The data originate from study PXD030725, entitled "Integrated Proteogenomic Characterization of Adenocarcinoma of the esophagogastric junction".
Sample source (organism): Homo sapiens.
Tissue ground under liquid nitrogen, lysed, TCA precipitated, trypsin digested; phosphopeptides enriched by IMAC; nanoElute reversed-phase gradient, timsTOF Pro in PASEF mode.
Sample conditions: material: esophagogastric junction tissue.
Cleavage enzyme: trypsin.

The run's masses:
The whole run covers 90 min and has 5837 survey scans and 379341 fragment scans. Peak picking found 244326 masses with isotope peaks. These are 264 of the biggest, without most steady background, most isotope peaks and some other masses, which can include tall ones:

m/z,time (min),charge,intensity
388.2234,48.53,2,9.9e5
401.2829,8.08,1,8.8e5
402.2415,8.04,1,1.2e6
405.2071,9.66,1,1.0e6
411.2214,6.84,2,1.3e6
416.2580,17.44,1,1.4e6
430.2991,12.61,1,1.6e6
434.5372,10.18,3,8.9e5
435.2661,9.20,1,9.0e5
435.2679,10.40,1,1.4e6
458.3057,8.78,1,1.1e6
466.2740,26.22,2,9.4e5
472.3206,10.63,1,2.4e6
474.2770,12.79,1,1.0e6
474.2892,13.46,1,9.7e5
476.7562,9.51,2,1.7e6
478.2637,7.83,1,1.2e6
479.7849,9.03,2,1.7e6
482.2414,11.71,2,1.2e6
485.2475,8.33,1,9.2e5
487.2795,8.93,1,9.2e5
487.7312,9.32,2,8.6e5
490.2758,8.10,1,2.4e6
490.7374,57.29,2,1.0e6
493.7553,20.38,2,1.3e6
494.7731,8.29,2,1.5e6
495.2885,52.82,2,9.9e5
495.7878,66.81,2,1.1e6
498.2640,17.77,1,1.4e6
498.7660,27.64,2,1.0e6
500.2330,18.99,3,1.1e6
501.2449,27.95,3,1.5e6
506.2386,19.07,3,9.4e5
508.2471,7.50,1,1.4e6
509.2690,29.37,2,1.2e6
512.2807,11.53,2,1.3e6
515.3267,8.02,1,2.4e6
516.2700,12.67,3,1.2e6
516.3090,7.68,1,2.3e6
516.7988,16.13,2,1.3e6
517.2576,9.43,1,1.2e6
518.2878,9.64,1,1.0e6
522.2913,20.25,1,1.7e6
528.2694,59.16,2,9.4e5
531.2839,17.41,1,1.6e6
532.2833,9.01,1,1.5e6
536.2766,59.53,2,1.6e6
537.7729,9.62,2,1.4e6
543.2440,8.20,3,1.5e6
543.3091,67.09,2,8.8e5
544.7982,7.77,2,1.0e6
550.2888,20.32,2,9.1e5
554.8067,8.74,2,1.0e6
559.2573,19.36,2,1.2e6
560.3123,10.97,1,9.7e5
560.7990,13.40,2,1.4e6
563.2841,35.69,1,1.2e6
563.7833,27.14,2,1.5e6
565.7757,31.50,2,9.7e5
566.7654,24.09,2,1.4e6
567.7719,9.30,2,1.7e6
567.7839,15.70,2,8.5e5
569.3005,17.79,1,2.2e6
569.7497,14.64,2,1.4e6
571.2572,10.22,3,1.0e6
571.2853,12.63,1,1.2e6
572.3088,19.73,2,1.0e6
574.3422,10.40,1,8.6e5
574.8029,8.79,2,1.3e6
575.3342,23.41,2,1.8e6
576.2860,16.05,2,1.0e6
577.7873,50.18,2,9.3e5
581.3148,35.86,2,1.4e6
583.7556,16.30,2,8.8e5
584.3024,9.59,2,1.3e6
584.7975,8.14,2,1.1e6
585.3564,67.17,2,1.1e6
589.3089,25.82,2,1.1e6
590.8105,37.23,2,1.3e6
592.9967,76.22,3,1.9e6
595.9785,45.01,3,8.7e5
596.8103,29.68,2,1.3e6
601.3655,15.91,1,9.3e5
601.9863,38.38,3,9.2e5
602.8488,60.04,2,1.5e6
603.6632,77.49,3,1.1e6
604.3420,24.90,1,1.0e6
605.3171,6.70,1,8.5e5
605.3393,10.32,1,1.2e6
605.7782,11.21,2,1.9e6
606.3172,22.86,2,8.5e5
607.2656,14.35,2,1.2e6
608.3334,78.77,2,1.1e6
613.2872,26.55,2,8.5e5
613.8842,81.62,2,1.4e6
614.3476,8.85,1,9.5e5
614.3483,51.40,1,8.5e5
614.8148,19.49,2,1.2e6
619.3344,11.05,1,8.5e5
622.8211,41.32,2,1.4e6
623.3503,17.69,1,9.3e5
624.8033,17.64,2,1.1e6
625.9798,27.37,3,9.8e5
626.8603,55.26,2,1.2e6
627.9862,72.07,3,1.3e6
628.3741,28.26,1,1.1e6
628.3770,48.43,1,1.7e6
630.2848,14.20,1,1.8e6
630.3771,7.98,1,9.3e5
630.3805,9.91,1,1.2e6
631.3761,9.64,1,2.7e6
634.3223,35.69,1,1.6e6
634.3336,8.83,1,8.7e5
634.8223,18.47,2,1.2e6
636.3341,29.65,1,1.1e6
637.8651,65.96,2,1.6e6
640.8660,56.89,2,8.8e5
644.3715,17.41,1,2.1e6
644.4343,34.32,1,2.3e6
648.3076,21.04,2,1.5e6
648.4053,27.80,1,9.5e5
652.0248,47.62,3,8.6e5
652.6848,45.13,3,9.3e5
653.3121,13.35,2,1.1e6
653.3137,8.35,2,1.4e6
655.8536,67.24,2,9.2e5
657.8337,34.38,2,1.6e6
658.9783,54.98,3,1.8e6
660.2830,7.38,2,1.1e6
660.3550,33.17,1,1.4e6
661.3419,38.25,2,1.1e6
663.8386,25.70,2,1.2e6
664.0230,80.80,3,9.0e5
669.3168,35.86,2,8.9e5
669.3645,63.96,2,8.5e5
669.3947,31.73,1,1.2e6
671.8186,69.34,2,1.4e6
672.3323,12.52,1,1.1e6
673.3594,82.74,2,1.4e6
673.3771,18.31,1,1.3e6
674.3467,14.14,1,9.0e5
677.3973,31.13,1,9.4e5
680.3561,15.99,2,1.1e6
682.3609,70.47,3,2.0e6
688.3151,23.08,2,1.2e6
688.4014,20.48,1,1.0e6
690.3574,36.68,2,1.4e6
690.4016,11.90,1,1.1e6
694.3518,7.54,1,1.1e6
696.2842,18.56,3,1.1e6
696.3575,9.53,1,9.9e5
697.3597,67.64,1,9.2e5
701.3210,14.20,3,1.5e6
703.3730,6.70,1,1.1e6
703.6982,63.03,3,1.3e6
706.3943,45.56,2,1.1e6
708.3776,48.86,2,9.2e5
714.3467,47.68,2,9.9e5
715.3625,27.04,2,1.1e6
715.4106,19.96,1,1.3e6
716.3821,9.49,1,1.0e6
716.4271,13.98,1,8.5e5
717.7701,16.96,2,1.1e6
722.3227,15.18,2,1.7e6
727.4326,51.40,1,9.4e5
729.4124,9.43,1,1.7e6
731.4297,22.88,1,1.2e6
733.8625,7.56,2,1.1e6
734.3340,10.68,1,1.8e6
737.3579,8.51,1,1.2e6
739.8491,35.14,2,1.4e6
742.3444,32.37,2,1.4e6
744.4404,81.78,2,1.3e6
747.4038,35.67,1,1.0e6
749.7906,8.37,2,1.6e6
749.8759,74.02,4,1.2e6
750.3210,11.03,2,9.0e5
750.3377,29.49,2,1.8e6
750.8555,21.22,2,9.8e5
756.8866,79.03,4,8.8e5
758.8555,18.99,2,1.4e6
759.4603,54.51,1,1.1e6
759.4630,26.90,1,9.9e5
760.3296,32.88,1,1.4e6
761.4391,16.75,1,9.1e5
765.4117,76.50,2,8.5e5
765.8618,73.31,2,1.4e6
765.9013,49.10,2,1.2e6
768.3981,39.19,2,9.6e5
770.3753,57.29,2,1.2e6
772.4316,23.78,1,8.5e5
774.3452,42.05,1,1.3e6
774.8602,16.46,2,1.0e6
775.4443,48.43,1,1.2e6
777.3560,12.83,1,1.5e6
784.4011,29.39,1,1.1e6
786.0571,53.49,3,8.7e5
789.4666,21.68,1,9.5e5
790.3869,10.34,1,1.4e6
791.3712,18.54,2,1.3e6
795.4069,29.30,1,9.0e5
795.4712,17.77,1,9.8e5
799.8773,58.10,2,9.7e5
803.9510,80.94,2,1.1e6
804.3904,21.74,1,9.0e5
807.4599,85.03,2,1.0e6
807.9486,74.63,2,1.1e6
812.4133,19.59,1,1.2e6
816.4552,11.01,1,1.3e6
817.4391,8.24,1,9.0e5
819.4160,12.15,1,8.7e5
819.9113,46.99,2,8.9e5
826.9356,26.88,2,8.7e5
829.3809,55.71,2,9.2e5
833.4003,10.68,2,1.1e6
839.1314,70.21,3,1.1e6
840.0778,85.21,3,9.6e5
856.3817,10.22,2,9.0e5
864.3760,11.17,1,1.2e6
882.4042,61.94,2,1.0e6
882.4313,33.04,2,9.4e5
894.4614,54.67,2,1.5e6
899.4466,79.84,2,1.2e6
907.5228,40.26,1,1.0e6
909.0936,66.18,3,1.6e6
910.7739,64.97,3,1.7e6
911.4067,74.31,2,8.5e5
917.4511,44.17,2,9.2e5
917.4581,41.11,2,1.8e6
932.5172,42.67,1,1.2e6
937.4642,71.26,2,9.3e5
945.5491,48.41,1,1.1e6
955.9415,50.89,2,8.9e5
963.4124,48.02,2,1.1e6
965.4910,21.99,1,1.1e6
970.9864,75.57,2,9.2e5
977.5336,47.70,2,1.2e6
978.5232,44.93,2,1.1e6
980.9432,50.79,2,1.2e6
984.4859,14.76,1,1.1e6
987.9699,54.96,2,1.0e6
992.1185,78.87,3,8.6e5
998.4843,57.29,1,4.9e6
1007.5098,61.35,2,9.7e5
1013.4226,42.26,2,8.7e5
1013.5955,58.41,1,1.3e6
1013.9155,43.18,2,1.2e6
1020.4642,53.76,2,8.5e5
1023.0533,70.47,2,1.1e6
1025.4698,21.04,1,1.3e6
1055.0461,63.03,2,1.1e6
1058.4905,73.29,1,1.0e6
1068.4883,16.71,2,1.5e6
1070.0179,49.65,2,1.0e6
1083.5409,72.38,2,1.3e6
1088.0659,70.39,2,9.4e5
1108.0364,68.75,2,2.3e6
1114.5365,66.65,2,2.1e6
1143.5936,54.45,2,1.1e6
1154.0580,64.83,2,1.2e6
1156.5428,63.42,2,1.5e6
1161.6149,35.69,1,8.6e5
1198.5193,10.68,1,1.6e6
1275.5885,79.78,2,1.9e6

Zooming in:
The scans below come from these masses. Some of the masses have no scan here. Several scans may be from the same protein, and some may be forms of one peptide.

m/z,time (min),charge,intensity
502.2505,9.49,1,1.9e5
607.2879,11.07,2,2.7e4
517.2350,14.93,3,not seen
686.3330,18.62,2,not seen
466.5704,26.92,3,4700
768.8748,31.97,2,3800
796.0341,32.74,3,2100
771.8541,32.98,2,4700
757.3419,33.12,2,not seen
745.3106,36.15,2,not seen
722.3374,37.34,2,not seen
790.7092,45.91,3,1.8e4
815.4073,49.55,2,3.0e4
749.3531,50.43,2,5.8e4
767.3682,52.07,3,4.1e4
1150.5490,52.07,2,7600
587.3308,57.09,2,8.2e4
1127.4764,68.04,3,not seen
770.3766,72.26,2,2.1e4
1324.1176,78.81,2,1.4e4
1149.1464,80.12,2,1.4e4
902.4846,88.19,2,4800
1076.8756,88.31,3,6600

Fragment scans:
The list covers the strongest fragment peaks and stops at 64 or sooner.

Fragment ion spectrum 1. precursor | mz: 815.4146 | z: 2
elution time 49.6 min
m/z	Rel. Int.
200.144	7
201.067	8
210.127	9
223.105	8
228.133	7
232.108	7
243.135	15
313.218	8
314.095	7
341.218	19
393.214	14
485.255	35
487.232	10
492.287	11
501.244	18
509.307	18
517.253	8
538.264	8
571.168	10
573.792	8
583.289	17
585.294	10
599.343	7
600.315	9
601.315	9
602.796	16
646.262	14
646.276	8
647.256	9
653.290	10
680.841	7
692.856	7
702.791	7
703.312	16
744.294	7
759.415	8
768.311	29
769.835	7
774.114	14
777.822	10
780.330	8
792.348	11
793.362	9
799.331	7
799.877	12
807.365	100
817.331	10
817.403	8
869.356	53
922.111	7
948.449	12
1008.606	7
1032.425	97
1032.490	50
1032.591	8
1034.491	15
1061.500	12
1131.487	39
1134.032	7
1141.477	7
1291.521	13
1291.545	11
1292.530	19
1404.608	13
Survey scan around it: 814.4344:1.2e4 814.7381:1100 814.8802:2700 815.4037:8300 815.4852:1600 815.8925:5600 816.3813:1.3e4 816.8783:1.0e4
Peak assignments: 1032.490: y10 | 243.135: b2 +IE | 485.255: b4 +EL
Candidates, best first:
#1 IEELLPGSSIDAETR (60%)
Source protein: Serpin B9 (SERPINB9, P50453), if the peptide is right
Another precursor seems to contribute: QVIC(+57.02)VYTDDFTDR/2 at m/z 816.37, with 228.133: b2 | 341.218: b3 | 538.264: y4 | 600.315: b5 | 653.290: y5 | 768.311: y6 | 1032.425: y8 | 1291.521: y10 | 1404.608: y11

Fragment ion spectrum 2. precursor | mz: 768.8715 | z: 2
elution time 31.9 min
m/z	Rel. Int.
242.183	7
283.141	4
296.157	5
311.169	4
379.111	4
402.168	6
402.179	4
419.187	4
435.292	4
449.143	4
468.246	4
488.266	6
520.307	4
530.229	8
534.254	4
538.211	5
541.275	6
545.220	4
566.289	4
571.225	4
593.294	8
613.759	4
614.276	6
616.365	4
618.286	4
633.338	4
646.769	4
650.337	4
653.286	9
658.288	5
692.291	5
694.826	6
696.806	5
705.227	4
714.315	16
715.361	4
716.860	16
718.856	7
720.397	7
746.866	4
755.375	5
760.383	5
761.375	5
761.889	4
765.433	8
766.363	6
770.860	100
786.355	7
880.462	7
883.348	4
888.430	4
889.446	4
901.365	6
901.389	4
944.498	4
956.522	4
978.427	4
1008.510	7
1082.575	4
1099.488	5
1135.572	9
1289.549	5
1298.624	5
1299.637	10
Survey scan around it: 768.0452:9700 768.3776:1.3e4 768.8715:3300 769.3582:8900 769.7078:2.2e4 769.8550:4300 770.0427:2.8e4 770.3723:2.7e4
Peak assignments: 419.187: y3 +EDR | 653.286: y5 +AY | 766.363: y6 +L | 1135.572: y9 +QQL | 1298.624: y10 +Y | 402.179: b3 +THY | 530.229: b4 +Q | 658.288: b5 +Q | 402.168: y3-NH3
Candidates, best first:
#1 THYQQLLAYEDR (90%)
Source protein: UDP-GlcNAc:betaGal beta-1,3-N-acetylglucosaminyltransferase 7 (B3GNT7, Q8NFL0)

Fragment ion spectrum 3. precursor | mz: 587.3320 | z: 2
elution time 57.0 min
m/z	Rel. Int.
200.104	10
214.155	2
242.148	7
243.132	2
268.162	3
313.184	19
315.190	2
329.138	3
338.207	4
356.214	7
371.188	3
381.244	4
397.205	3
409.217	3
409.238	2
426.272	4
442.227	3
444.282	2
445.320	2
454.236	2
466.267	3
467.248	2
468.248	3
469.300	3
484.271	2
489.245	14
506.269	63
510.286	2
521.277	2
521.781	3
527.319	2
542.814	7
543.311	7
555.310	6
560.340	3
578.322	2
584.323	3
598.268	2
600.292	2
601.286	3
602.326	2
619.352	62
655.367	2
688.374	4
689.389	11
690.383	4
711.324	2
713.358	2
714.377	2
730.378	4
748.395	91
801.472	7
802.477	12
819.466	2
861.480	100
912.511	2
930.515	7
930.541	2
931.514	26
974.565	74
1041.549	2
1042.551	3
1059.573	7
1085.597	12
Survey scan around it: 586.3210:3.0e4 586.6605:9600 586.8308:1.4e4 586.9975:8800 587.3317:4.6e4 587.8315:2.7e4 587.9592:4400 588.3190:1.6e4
Peak assignments: 409.217: y3 +YAR | 506.269: y4 +P | 619.352: y5 +L | 748.395: y6 +E | 861.480: y7 +L | 974.565: y8 +L | 200.104: b2 +AQ | 313.184: b3 +L | 426.272: b4 +L | 555.310: b5 +E | 489.245: y4-NH3 | 602.326: y5-NH3 | 730.378: y6-H2O | 1085.597: y9-NH3 | 542.814: y9-H2O 2+ | 409.238: b4-NH3 | 527.319: a5 | 578.322: prec-H2O 2+ | 214.155: internal QL-CO | 242.148: internal QL | 243.132: internal LE | 338.207: internal LLE-H2O | 356.214: internal LLE | 469.300: internal LLEL | 484.271: internal QLLE | 543.311: y9-H2O 2+ iso1
Candidates, best first:
#1 AQLLELPYAR (99%)
Source protein: Serpin B9 (SERPINB9, P50453)

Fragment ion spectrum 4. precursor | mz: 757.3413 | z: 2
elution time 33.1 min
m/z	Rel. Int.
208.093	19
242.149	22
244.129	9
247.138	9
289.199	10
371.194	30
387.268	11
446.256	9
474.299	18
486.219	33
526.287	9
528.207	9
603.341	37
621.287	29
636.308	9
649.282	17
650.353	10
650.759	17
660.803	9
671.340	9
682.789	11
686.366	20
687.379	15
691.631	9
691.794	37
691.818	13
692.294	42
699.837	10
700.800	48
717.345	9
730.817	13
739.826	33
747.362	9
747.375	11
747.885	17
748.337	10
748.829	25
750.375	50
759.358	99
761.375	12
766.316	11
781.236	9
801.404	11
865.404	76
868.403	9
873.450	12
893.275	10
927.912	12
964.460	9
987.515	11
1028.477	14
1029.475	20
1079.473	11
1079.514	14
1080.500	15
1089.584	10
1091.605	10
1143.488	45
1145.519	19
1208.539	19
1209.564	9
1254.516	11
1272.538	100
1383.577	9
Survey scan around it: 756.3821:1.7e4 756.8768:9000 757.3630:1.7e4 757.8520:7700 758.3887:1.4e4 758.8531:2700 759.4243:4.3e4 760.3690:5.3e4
Peak assignments: 387.268: y3 +VLR | 474.299: y4 +S | 603.341: y5 +E | 750.375: y6 +M(+15.99) | 865.404: y7 +D | 1028.477: y8 +Y | 1143.488: y9 +D | 1272.538: y10 +E | 700.800: y11 2+ +Q | 242.149: b2 +LQ | 371.194: b3 +E | 486.219: b4 +D | 649.282: b5 +Y | 801.404: y7-CH4SO | 1208.539: y10-CH4SO | 1254.516: y10-H2O | 1383.577: y11-NH3 | 691.794: y11-H2O 2+ | 692.294: y11-NH3 2+ | 621.287: a5 | 748.337: prec-H2O 2+ | 748.829: prec-NH3 2+
Candidates, best first:
#1 LQEDYDM(+15.99)ESVLR (99%)
Source protein: Serpin B9 (SERPINB9, P50453)

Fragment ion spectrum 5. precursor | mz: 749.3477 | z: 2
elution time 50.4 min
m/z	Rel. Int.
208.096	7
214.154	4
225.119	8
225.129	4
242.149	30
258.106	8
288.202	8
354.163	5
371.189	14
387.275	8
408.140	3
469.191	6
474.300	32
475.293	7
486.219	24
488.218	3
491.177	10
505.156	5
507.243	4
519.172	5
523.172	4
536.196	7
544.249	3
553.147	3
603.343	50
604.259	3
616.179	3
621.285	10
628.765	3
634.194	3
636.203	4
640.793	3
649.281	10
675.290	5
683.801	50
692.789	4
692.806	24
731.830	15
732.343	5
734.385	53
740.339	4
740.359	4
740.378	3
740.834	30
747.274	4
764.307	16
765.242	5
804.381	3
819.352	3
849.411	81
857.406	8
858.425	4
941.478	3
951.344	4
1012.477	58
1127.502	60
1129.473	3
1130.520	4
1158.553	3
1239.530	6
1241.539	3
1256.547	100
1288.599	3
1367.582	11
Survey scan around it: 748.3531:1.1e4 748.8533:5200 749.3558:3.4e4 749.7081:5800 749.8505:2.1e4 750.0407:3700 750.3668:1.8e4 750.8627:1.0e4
Against scan 4, this peptide measures about 15.99 Da lighter. Shared peaks include that scan's b2, b3, b4, b5, y3, y4 and y5. Moved by the same mass: that scan's y6 to 734.385, y7 to 849.411, y8 to 1012.477, y9 to 1127.502, y10 to 1256.547.
Peak assignments: 288.202: y2 +LR | 387.275: y3 +V | 474.300: y4 +S | 603.343: y5 +E | 734.385: y6 +M | 849.411: y7 +D | 1012.477: y8 +Y | 1127.502: y9 +D | 1256.547: y10 +E | 692.806: y11 2+ +Q | 242.149: b2 +LQ | 371.189: b3 +E | 486.219: b4 +D | 649.281: b5 +Y | 764.307: b6 +D | 1239.530: y10-NH3 | 1367.582: y11-NH3 | 683.801: y11-H2O 2+ | 225.119: b2-NH3 | 354.163: b3-NH3 | 469.191: b4-NH3 | 747.274: b6-NH3 | 214.154: a2 | 621.285: a5 | 740.339: prec-H2O 2+ | 740.834: prec-NH3 2+ | 258.106: internal QE | 408.140: internal EDY | 536.196: internal QEDY
Candidates, best first:
#1 LQEDYDMESVLR (99%)
Source protein: Serpin B9 (SERPINB9, P50453)

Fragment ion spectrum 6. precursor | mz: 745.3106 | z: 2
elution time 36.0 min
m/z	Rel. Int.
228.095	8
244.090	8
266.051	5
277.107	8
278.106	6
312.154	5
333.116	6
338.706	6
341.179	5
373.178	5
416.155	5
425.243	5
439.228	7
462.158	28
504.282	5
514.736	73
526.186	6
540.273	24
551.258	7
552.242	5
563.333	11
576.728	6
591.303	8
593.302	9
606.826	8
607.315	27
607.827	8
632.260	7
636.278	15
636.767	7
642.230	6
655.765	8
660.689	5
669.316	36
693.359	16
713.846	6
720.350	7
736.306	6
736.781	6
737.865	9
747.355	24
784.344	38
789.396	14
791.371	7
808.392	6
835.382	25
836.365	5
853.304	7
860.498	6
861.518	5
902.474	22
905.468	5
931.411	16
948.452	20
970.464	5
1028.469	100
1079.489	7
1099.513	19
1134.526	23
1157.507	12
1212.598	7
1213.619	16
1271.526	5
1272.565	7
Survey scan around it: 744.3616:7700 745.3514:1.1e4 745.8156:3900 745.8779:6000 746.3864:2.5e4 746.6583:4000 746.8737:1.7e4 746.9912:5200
Peak assignments: 439.228: y3 +YTR | 540.273: y4 +T | 669.316: y5 +E | 784.344: y6 +D | 931.411: y7 +F | 1028.469: y8 +P | 514.736: y8 2+ | 1157.507: y9 +E | 636.278: y10 2+ +N | 333.116: b2 +W(+31.99)N | 462.158: b3 +E | 736.306: prec-H2O 2+ | 244.090: internal NE
Candidates, best first:
#1 W(+31.99)NEPFDETYTR (90%)
Source protein: Serpin B9 (SERPINB9, P50453)

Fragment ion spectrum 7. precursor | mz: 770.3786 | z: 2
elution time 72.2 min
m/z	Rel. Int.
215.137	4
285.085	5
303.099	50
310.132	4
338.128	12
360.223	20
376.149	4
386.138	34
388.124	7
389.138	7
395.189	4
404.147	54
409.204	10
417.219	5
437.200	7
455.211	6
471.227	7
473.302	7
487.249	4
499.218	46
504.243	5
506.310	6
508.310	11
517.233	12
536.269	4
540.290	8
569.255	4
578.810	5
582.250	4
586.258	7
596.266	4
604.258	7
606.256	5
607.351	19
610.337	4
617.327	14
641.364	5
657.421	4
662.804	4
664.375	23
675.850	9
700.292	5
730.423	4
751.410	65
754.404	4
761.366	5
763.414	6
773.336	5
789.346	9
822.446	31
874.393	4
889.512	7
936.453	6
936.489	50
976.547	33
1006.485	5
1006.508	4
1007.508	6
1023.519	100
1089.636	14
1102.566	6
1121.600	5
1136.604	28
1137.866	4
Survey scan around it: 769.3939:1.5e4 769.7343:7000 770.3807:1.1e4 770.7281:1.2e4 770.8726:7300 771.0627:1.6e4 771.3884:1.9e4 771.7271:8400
Peak assignments: 506.310: y4 | 607.351: y5 +T | 664.375: y6 +G | 751.410: y7 +S | 822.446: y8 +A | 936.489: y9 +N | 1023.519: y10 +S | 1136.604: y11 +L | 303.099: b2 +(+42.01)-ME | 404.147: b3 +T | 517.233: b4 +L | 604.258: b5 +S | 789.346: b7 +NA | 1006.485: y10-NH3 | 386.138: b3-H2O | 499.218: b4-H2O | 586.258: b5-H2O | 700.292: b6-H2O | 376.149: a3 | 761.366: prec-H2O 2+ | 215.137: internal TL
Candidates, best first:
#1 (+42.01)-METLSNASGTFAIR (99%)
Source protein: Serpin B9 (SERPINB9, P50453)

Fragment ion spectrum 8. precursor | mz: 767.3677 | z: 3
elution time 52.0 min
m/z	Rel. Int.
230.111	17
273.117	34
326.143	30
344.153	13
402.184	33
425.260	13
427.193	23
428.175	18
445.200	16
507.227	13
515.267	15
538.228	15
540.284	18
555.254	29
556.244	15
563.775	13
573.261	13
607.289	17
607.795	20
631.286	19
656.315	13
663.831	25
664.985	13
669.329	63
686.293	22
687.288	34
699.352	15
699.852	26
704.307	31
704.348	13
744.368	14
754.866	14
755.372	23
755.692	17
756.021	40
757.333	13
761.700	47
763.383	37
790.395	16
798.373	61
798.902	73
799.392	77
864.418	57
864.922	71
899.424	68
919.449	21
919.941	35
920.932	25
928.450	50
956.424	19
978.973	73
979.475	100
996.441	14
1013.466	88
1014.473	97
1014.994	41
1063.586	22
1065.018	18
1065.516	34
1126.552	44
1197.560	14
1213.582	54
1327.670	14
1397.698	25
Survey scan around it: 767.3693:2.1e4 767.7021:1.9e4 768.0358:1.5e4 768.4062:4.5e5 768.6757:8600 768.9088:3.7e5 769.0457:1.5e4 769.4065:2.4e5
Peak assignments: 425.260: y3 +IHR | 540.284: y4 +D | 669.329: y5 +E | 798.373: y6 +E | 899.424: y7 +T | 1013.466: y8 +N | 507.227: y8 2+ | 1126.552: y9 +L | 563.775: y9 2+ | 1213.582: y10 +S | 607.289: y10 2+ | 663.831: y11 2+ +L | 1397.698: y12 +A | 699.352: y12 2+ | 763.383: y13 2+ +Q | 798.902: y14 2+ +A | 864.418: y15 2+ +M | 928.450: y16 2+ +Q | 978.973: y17 2+ +T | 1065.018: y19 2+ +TA | 273.117: b3 +GNT | 344.153: b4 +A | 445.200: b5 +T | 573.261: b6 +Q | 704.307: b7 +M | 996.441: y8-NH3 | 754.866: y13-NH3 2+ | 790.395: y14-NH3 2+ | 919.449: y16-H2O 2+ | 919.941: y16-NH3 2+ | 326.143: b4-H2O | 427.193: b5-H2O | 428.175: b5-NH3 | 555.254: b6-H2O | 556.244: b6-NH3 | 686.293: b7-H2O | 687.288: b7-NH3 | 757.333: b8-H2O | 956.424: b10-H2O | 761.700: prec-NH3 3+ | 230.111: internal TQ | 607.795: y10 2+ iso1 | 755.372: y13-NH3 2+ iso1 | 864.922: y15 2+ iso1 | 979.475: y17 2+ iso1 | 1014.473: y8 iso1 | 1065.516: y19 2+ iso1
Candidates, best first:
#1 GNTATQMAQALSLNTEEDIHR (99%)
Source protein: Serpin B9 (SERPINB9, P50453)

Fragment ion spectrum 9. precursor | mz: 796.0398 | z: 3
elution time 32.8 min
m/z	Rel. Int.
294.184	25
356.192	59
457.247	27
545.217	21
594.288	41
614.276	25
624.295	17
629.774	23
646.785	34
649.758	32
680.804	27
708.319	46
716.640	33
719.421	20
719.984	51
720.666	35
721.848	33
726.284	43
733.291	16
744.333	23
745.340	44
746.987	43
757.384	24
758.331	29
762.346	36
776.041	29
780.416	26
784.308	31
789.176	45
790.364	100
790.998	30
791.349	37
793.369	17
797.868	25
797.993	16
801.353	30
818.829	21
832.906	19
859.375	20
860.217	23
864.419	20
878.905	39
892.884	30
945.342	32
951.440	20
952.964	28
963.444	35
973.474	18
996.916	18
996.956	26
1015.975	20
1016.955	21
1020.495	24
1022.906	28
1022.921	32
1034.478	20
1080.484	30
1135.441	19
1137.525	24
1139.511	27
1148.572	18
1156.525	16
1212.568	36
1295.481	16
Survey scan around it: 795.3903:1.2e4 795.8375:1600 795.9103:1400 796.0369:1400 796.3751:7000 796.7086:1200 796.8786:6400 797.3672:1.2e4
Peak assignments: 294.184: y2 +FK | 646.785: y10 2+ | 951.440: y15 2+ | 1015.975: y16 2+ +E | 356.192: b3 +INQ | 614.276: b5 +EE | 790.364: prec-NH3 3+
Candidates, best first:
#1 INQEEQRPVQM(+15.99)MYQEATFK (50%)
#2 INQEEQRPVQMM(+15.99)YQEATFK (40%)
The site of the modification is ambiguous.
Source protein: Serpin B9 (SERPINB9, P50453)

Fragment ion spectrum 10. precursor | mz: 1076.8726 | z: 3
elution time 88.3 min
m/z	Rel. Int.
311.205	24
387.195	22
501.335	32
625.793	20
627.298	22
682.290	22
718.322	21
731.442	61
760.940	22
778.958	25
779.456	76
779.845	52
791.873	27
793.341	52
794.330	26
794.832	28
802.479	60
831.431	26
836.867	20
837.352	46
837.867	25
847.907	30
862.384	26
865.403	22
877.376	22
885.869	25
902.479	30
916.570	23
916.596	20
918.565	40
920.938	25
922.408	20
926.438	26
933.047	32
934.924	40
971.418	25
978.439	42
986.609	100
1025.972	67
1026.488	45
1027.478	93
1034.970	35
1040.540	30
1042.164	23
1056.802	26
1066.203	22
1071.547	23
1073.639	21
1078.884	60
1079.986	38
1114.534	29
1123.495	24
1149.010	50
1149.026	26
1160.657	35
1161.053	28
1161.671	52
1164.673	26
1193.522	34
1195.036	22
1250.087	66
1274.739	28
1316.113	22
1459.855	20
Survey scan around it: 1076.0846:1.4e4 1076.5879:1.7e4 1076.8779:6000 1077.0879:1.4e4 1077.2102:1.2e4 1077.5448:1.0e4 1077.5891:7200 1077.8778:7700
Peak assignments: 501.335: y5 | 731.442: y7 +MV | 802.479: y8 +A | 986.609: y10 +AL | 1073.639: y11 +S | 1160.657: y12 +S | 1459.855: y15 +VSI | 778.958: y16 2+ +P | 902.479: y18 2+ +C(+57.02)S | 793.341: b13 2+ | 836.867: b14 2+ +S | 934.924: b16 2+ +PV | 978.439: b17 2+ +S | 1034.970: b18 2+ +I | 1025.972: b18-H2O 2+ | 1026.488: b18-NH3 2+ | 1149.026: b21-NH3 2+
Candidates, best first:
#1 ILC(+57.02)QDNPSHNVFC(+57.02)SPVSISSALAMVLLGAK (90%)
Source protein: Serpin B9 (SERPINB9, P50453)

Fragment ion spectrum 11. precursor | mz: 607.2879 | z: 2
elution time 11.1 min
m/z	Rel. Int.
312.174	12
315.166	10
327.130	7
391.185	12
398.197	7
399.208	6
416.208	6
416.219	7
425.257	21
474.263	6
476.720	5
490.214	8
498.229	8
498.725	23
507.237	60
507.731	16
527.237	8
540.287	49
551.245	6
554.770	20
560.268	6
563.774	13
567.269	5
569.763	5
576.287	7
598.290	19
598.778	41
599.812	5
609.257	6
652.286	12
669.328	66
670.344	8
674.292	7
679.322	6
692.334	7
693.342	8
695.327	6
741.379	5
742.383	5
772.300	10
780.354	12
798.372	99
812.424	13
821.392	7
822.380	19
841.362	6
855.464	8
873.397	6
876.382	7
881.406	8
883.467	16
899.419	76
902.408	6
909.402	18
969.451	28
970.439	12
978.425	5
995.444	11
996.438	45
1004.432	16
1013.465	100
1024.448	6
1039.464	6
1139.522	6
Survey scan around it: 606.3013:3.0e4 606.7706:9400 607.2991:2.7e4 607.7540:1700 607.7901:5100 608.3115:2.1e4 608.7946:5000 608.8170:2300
Against scan 8, the neutral mass is about 1086.52 Da lighter. Shared peaks include scan 8's y3, y4, y5, y6, y7, y8, y8 2+ and y9 2+.
Peak assignments: 312.174: y2 +HR | 425.257: y3 +I | 540.287: y4 +D | 669.328: y5 +E | 798.372: y6 +E | 899.419: y7 +T | 1013.465: y8 +N | 507.237: y8 2+ | 563.774: y9 2+ +L | 315.166: b3 +SLN | 416.219: b4 +T | 674.292: b6 +EE | 902.408: b8 +DI | 1039.464: b9 +H | 780.354: y6-H2O | 881.406: y7-H2O | 995.444: y8-H2O | 996.438: y8-NH3 | 498.229: y8-H2O 2+ | 498.725: y8-NH3 2+ | 554.770: y9-H2O 2+ | 398.197: b4-H2O | 527.237: b5-H2O | 772.300: b7-NH3 | 598.290: prec-H2O 2+ | 598.778: prec-NH3 2+
Candidates, best first:
#1 SLNTEEDIHR (99%)
Source protein: Serpin B9 (SERPINB9, P50453)

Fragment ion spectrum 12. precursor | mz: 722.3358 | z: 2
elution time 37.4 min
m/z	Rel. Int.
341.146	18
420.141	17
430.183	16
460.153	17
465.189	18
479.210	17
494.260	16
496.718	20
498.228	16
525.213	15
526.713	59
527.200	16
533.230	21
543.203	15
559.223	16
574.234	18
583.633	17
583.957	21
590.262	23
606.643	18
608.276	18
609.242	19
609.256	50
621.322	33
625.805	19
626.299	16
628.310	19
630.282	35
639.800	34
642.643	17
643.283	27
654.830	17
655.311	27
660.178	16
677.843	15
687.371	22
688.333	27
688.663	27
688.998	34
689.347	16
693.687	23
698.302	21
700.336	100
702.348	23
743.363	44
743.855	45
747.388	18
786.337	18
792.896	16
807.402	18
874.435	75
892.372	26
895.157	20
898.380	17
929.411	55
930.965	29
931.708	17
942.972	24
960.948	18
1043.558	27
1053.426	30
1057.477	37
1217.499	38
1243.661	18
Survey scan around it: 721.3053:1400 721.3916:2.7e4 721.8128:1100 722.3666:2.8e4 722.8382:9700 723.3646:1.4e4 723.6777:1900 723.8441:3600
Peak assignments: 700.336: y6 | 929.411: y8 +DN | 1057.477: y9 +Q | 1217.499: y10 +C(+57.02) | 609.256: y10 2+ | 630.282: b5 | 590.262: b10 2+ | 639.800: b11 2+ +V
Candidates, best first:
#1 ILC(+57.02)QDNPSHNVF (99%)
Source protein: Serpin B9 (SERPINB9, P50453)

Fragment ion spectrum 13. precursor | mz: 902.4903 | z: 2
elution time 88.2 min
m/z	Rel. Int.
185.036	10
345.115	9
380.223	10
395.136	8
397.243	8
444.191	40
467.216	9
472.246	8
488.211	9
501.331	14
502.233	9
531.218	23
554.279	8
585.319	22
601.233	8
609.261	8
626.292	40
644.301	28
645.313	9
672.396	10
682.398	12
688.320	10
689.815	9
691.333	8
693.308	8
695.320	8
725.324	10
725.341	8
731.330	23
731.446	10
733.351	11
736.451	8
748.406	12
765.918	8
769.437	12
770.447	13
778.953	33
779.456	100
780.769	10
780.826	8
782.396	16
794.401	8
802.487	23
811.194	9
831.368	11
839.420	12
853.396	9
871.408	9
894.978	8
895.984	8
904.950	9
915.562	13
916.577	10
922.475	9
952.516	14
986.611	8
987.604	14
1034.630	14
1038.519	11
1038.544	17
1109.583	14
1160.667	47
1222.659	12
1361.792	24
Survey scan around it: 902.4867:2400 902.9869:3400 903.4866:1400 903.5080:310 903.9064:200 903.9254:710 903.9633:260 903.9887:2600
Compared with scan 10, the neutral mass is about 1424.63 Da lighter. Recurring here: that scan's y5, y7, y8, y10, y12 and y16 2+.
Peak assignments: 501.331: y5 | 731.446: y7 +MV | 802.487: y8 +A | 915.562: y9 +L | 986.611: y10 +A | 1160.667: y12 +SS | 778.953: y16 2+ | 345.115: b3 +C(+57.02)SP | 444.191: b4 +V | 531.218: b5 +S | 644.301: b6 +I | 731.330: b7 +S | 672.396: y14-NH3 2+ | 770.447: y16-NH3 2+ | 626.292: b6-H2O | 871.408: b9-H2O | 397.243: internal PVSI
Candidates, best first:
#1 C(+57.02)SPVSISSALAMVLLGAK (99%)
Source protein: Serpin B9 (SERPINB9, P50453)

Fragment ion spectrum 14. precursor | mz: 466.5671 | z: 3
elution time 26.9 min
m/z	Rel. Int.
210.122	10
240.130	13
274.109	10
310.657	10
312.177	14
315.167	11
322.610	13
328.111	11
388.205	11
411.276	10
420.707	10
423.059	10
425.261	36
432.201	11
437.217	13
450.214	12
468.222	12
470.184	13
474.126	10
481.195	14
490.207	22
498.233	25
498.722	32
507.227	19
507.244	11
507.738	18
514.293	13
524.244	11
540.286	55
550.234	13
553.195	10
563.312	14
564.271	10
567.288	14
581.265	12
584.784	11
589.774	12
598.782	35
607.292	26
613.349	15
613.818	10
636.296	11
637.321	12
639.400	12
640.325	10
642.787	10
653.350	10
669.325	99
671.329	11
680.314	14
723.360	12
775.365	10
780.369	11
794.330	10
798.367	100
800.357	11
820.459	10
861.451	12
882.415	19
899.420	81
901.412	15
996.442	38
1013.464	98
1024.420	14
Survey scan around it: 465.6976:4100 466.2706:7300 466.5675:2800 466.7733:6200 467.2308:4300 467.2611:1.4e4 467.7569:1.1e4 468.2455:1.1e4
Against scan 11, this peptide measures about 184.12 Da heavier. Recurring here: scan 11's y2, y3, y4, y5, y6, y7 and y8.
Peak assignments: 312.177: y2 +HR | 425.261: y3 +I | 540.286: y4 +D | 669.325: y5 +E | 798.367: y6 +E | 899.420: y7 +T | 450.214: y7 2+ | 1013.464: y8 +N | 607.292: y10 2+ +SL | 780.369: y6-H2O | 996.442: y8-NH3 | 498.233: y8-H2O 2+ | 498.722: y8-NH3 2+ | 598.782: y10-NH3 2+ | 315.167: internal SLN
Candidates, best first:
#1 ALSLNTEEDIHR (99%)
Source protein: Serpin B9 (SERPINB9, P50453)

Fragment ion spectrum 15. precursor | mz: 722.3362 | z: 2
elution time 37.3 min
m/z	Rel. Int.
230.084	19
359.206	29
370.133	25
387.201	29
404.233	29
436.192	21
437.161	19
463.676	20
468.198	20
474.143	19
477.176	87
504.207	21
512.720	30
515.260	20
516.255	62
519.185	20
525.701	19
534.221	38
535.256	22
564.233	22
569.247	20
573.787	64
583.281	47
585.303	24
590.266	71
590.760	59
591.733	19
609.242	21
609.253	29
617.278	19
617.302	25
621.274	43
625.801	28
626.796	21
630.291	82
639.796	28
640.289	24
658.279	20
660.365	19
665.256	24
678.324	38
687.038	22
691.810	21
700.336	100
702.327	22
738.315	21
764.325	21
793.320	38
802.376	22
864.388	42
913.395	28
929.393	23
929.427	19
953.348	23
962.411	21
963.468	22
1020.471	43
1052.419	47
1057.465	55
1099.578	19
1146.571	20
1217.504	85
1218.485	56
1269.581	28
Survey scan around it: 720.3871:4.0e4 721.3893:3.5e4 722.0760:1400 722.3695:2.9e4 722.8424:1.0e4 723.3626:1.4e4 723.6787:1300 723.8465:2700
The same precursor as scan 12 and at about the same time. Recurring here: that scan's b5, b10 2+, b11 2+, y6, y8, y9, y10 and y10 2+.
Peak assignments: 516.255: y4 | 700.336: y6 +PS | 929.427: y8 +DN | 1057.465: y9 +Q | 1217.504: y10 +C(+57.02) | 609.253: y10 2+ | 387.201: b3 +ILC(+57.02) | 515.260: b4 +Q | 630.291: b5 +D | 590.266: b10 2+ | 639.796: b11 2+ +V | 359.206: a3 | 436.192: internal NPSH
Candidates, best first:
#1 ILC(+57.02)QDNPSHNVF (99%)
Source protein: Serpin B9 (SERPINB9, P50453)

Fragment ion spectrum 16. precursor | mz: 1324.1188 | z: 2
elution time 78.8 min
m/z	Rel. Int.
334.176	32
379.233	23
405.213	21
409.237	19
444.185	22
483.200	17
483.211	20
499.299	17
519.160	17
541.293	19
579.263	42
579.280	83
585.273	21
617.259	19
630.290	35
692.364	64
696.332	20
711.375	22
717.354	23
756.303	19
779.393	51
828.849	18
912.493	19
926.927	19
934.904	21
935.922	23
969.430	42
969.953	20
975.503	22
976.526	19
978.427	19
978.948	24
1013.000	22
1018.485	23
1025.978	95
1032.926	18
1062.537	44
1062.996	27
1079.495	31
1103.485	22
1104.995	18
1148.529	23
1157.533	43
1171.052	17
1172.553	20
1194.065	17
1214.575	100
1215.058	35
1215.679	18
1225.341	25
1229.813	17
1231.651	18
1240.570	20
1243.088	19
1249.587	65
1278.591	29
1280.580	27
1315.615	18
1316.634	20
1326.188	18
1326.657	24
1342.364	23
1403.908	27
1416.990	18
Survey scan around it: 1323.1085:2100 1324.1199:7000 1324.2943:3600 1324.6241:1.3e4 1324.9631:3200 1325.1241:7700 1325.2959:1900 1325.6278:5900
Against scan 10, this peptide measures about 581.37 Da lighter. Shared peaks include scan 10's b16 2+ and b17 2+. Moved by the same mass: scan 10's y12 to 579.280 (y6 here).
Peak assignments: 334.176: y3 +LAM | 405.213: y4 +A | 579.280: y6 +SS | 692.364: y7 +I | 779.393: y8 +S | 975.503: y10 +PV | 1062.537: y11 +S | 630.290: b5 | 1278.591: b11 | 934.904: b16 2+ | 978.427: b17 2+ +S | 1157.533: b21 2+ | 1249.587: b23 2+ +LA | 969.430: b17-H2O 2+ | 1025.978: b18-H2O 2+ | 1148.529: b21-H2O 2+ | 1240.570: b23-H2O 2+ | 1315.615: prec-NH3 2+
Candidates, best first:
#1 ILC(+57.02)QDNPSHNVFC(+57.02)SPVSISSALAM (90%)
Source protein: Serpin B9 (SERPINB9, P50453)

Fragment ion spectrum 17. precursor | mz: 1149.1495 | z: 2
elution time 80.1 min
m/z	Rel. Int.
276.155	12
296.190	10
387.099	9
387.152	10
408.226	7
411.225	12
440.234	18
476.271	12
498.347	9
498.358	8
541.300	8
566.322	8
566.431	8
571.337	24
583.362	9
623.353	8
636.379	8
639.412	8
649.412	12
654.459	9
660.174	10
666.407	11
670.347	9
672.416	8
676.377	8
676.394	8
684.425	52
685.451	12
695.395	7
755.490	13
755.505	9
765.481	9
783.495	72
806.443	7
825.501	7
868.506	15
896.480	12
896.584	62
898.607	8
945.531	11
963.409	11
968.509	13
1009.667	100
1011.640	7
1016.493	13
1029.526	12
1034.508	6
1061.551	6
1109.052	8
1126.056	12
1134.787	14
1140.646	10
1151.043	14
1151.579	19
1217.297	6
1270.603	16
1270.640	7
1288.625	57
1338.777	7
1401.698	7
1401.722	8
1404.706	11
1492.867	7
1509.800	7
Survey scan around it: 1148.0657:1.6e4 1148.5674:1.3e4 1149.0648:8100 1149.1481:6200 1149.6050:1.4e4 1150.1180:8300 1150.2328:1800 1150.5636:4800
Peak assignments: 276.155: y2 +EK | 476.271: y4 +TV | 676.394: y6 +LS | 1288.625: y12 | 1401.722: y13 +L | 571.337: b5 | 684.425: b6 +L | 783.495: b7 +V | 896.584: b8 +L | 1009.667: b9 +L | 1492.867: b14 | 1270.603: y12-H2O | 666.407: b6-H2O | 765.481: b7-H2O | 755.505: a7 | 1140.646: prec-NH3 2+ | 387.152: internal DDGV
Candidates, best first:
#1 KELSLLVLLPDDGVELSTVEK (90%)
Source protein: Serpin B9 (SERPINB9, P50453)

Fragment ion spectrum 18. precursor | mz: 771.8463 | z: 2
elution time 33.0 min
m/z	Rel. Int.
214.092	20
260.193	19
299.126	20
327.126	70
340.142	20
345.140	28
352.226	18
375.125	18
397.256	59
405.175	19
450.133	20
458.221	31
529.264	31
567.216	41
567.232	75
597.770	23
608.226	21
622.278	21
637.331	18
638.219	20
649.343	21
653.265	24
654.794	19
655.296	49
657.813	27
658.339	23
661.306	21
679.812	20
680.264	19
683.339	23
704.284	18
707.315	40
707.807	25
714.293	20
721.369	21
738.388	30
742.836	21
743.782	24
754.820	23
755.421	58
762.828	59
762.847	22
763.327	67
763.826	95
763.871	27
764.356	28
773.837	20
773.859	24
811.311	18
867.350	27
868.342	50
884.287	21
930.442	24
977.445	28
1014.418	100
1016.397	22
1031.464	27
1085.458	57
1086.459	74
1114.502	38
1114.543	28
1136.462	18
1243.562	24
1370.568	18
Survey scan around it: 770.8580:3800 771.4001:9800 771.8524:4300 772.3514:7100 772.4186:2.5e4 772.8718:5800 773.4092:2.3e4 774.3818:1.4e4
Peak assignments: 567.232: y4 | 704.284: y5 +H | 867.350: y6 +Y | 1014.418: y7 +F | 1085.458: y8 +A | 707.315: y11 2+ +SQL | 345.140: b3 +ESQ | 458.221: b4 +L | 529.264: b5 +A | 1136.462: b9 | 654.794: y10-H2O 2+ | 655.296: y10-NH3 2+ | 327.126: b3-H2O | 762.828: prec-H2O 2+ | 763.327: prec-NH3 2+ | 608.226: internal FYHC(+57.02) | 763.826: prec-NH3 2+ iso1 | 1086.459: y8 iso1
Candidates, best first:
#1 ESQLAFYHC(+57.02)MEK (90%)
Source protein: Msx2-interacting protein (SPEN, Q96T58)

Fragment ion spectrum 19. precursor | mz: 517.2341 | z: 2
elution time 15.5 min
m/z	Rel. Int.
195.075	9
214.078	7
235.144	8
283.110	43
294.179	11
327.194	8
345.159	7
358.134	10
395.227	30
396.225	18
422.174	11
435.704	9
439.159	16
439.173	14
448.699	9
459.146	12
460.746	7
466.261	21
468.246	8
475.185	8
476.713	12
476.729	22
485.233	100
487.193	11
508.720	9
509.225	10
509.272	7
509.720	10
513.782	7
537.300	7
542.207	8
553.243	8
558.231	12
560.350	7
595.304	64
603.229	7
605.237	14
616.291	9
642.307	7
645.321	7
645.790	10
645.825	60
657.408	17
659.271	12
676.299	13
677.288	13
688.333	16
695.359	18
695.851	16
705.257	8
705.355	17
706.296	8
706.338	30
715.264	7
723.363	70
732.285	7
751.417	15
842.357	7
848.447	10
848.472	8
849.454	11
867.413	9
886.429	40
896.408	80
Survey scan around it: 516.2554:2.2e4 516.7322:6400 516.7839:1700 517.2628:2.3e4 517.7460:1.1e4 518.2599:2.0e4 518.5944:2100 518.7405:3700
Peak assignments: 294.179: y2 +FK | 395.227: y3 +T | 466.261: y4 +A | 595.304: y5 +E | 723.363: y6 +Q | 886.429: y7 +Y | 439.159: b3 +M(+15.99)YQ | 705.355: y6-H2O | 706.338: y6-NH3 | 283.110: a2 | 485.233: prec-CH4SO 2+ | 508.720: prec-NH3 2+ | 509.225: prec-NH3 2+ iso1
Candidates, best first:
#1 M(+15.99)YQEATFK (99%)
Source protein: Serpin B9 (SERPINB9, P50453)

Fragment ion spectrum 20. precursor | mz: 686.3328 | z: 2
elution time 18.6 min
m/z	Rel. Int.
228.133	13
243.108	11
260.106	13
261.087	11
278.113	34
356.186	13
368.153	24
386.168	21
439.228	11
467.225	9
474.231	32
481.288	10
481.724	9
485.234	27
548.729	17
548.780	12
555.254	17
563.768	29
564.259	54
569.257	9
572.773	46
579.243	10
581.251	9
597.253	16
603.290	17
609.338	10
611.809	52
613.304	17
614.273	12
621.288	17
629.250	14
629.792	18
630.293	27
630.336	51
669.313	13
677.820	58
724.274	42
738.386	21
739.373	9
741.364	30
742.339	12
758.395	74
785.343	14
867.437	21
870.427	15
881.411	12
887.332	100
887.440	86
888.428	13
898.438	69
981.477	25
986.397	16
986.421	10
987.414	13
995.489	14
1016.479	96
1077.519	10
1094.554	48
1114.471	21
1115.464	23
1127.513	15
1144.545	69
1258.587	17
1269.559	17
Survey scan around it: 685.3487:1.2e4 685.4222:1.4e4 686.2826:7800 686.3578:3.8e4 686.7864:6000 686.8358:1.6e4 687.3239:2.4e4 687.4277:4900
Peak assignments: 278.113: y2 +QM | 474.231: y4 +PV | 630.336: y5 +R | 758.395: y6 +Q | 887.440: y7 +E | 1016.479: y8 +E | 1144.545: y9 +Q | 572.773: y9 2+ | 1258.587: y10 +N | 629.792: y10 2+ | 228.133: b2 +IN | 356.186: b3 +Q | 485.234: b4 +E | 614.273: b5 +E | 742.339: b6 +Q | 898.438: b7 +R | 995.489: b8 +P | 1094.554: b9 +V | 611.809: b10 2+ +Q | 260.106: y2-H2O | 261.087: y2-NH3 | 613.304: y5-NH3 | 741.364: y6-NH3 | 1127.513: y9-NH3 | 563.768: y9-H2O 2+ | 564.259: y9-NH3 2+ | 621.288: y10-NH3 2+ | 467.225: b4-H2O | 597.253: b5-NH3 | 881.411: b7-NH3 | 1077.519: b9-NH3 | 603.290: b10-NH3 2+ | 677.820: prec-NH3 2+ | 243.108: internal NQ | 481.288: internal QRPV | 630.293: y10 2+ iso1
Candidates, best first:
#1 INQEEQRPVQM (99%)
Source protein: Serpin B9 (SERPINB9, P50453)

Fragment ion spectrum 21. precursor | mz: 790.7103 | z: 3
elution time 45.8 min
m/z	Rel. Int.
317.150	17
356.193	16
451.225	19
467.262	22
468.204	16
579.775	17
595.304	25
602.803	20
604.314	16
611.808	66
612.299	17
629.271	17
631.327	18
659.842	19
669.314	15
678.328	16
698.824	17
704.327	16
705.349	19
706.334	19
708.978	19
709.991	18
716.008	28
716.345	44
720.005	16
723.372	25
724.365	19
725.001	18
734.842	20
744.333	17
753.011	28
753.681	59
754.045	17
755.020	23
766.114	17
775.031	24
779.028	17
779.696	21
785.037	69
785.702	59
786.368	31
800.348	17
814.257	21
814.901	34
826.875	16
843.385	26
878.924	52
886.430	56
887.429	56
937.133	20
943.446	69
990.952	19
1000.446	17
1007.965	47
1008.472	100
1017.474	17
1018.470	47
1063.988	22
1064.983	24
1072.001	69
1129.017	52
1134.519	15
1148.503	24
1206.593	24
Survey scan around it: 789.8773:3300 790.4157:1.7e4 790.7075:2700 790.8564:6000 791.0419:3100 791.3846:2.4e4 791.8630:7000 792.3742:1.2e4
Relative to scan 20, the neutral mass is about 998.46 Da heavier. Recurring here: scan 20's b3 and b10 2+. Shifted by that mass, divided by the ion's charge: scan 20's y9 2+ to 1072.001 (y17 2+ here), y10 2+ to 1129.017 (y18 2+ here).
Peak assignments: 595.304: y5 | 723.372: y6 +Q | 886.430: y7 +Y | 1017.474: y8 +M | 1148.503: y9 +M | 814.901: y13 2+ | 878.924: y14 2+ +Q | 943.446: y15 2+ +E | 1007.965: y16 2+ +E | 1072.001: y17 2+ +Q | 1129.017: y18 2+ +N | 753.011: y18 3+ | 356.193: b3 +INQ | 611.808: b10 2+ | 705.349: y6-H2O | 706.334: y6-NH3 | 1000.446: y8-NH3 | 468.204: b4-NH3 | 602.803: b10-H2O 2+ | 785.037: prec-NH3 3+ | 887.429: y7 iso1 | 1008.472: y16 2+ iso1
Candidates, best first:
#1 INQEEQRPVQMMYQEATFK (99%)
Source protein: Serpin B9 (SERPINB9, P50453)

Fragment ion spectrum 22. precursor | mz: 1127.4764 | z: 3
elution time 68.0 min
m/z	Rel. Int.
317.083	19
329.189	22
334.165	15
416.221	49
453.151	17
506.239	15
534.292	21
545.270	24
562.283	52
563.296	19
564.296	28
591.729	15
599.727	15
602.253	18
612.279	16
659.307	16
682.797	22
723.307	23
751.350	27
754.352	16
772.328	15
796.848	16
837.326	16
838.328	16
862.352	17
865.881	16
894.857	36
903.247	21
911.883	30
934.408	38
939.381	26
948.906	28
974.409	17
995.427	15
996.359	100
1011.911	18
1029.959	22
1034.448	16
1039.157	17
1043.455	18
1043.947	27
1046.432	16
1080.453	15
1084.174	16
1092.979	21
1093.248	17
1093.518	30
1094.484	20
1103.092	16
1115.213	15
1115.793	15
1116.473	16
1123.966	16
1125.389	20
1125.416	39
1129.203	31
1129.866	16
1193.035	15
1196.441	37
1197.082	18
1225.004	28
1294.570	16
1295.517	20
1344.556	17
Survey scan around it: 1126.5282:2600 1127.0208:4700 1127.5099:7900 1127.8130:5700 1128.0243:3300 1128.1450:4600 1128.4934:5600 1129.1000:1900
Peak assignments: 329.189: y3 +GPR | 416.221: y4 +S | 545.270: y5 +E | 996.359: y8 +C(+57.02)C(+57.02)M | 1125.416: y9 +E | 1196.441: y10 +A | 1295.517: y11 +V | 894.857: y15 2+ | 1080.453: y20 2+ | 562.283: b5 | 934.408: b8 +NEE | 1344.556: y25-NH3 2+ | 659.307: b6-NH3 | 974.409: b9-NH3 | 534.292: a5 | 506.239: internal C(+57.02)FVV
Candidates, best first:
#1 SFVEVNEEGTEAAAASSC(+57.02)FVVAEC(+57.02)C(+57.02)MESGPR (90%)
Source protein: Serpin B9 (SERPINB9, P50453)

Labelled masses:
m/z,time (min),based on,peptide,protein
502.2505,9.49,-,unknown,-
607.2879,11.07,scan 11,SLNTEEDIHR,SERPINB9
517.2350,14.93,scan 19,M(+15.99)YQEATFK,SERPINB9
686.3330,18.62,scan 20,INQEEQRPVQM,SERPINB9
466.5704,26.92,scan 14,ALSLNTEEDIHR,SERPINB9
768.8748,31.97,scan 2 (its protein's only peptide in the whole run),THYQQLLAYEDR,B3GNT7 (rests on one peptide)
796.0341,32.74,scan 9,INQEEQRPVQM(+15.99)MYQEATFK (site uncertain),SERPINB9
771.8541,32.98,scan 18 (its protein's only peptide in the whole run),ESQLAFYHC(+57.02)MEK,SPEN (rests on one peptide)
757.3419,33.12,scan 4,LQEDYDM(+15.99)ESVLR,SERPINB9
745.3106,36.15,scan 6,W(+31.99)NEPFDETYTR,SERPINB9
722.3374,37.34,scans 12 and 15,ILC(+57.02)QDNPSHNVF,SERPINB9
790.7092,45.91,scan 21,INQEEQRPVQMMYQEATFK,SERPINB9
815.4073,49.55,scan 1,IEELLPGSSIDAETR (uncertain),"SERPINB9, if the peptide is right"
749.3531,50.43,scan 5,LQEDYDMESVLR,SERPINB9
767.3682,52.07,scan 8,GNTATQMAQALSLNTEEDIHR,SERPINB9
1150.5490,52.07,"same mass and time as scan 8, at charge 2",GNTATQMAQALSLNTEEDIHR,SERPINB9
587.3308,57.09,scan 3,AQLLELPYAR,SERPINB9
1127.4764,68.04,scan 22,SFVEVNEEGTEAAAASSC(+57.02)FVVAEC(+57.02)C(+57.02)MESGPR,SERPINB9
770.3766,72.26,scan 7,(+42.01)-METLSNASGTFAIR,SERPINB9
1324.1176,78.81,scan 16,ILC(+57.02)QDNPSHNVFC(+57.02)SPVSISSALAM,SERPINB9
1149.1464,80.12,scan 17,KELSLLVLLPDDGVELSTVEK,SERPINB9
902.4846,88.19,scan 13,C(+57.02)SPVSISSALAMVLLGAK,SERPINB9
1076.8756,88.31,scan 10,ILC(+57.02)QDNPSHNVFC(+57.02)SPVSISSALAMVLLGAK,SERPINB9

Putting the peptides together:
- Scans 3, 4, 5, 6, 7, 8, 9, 10, 11, 12, 13, 14, 15, 16, 17, 19, 20, 21 and 22: 16 peptides of Serpin B9 (SERPINB9, P50453). These scans cover residues 1-14, 18-68, 171-181, 187-205, 214-244, 274-285 and 318-348 of its 376 residues. Scan 1 may belong here too.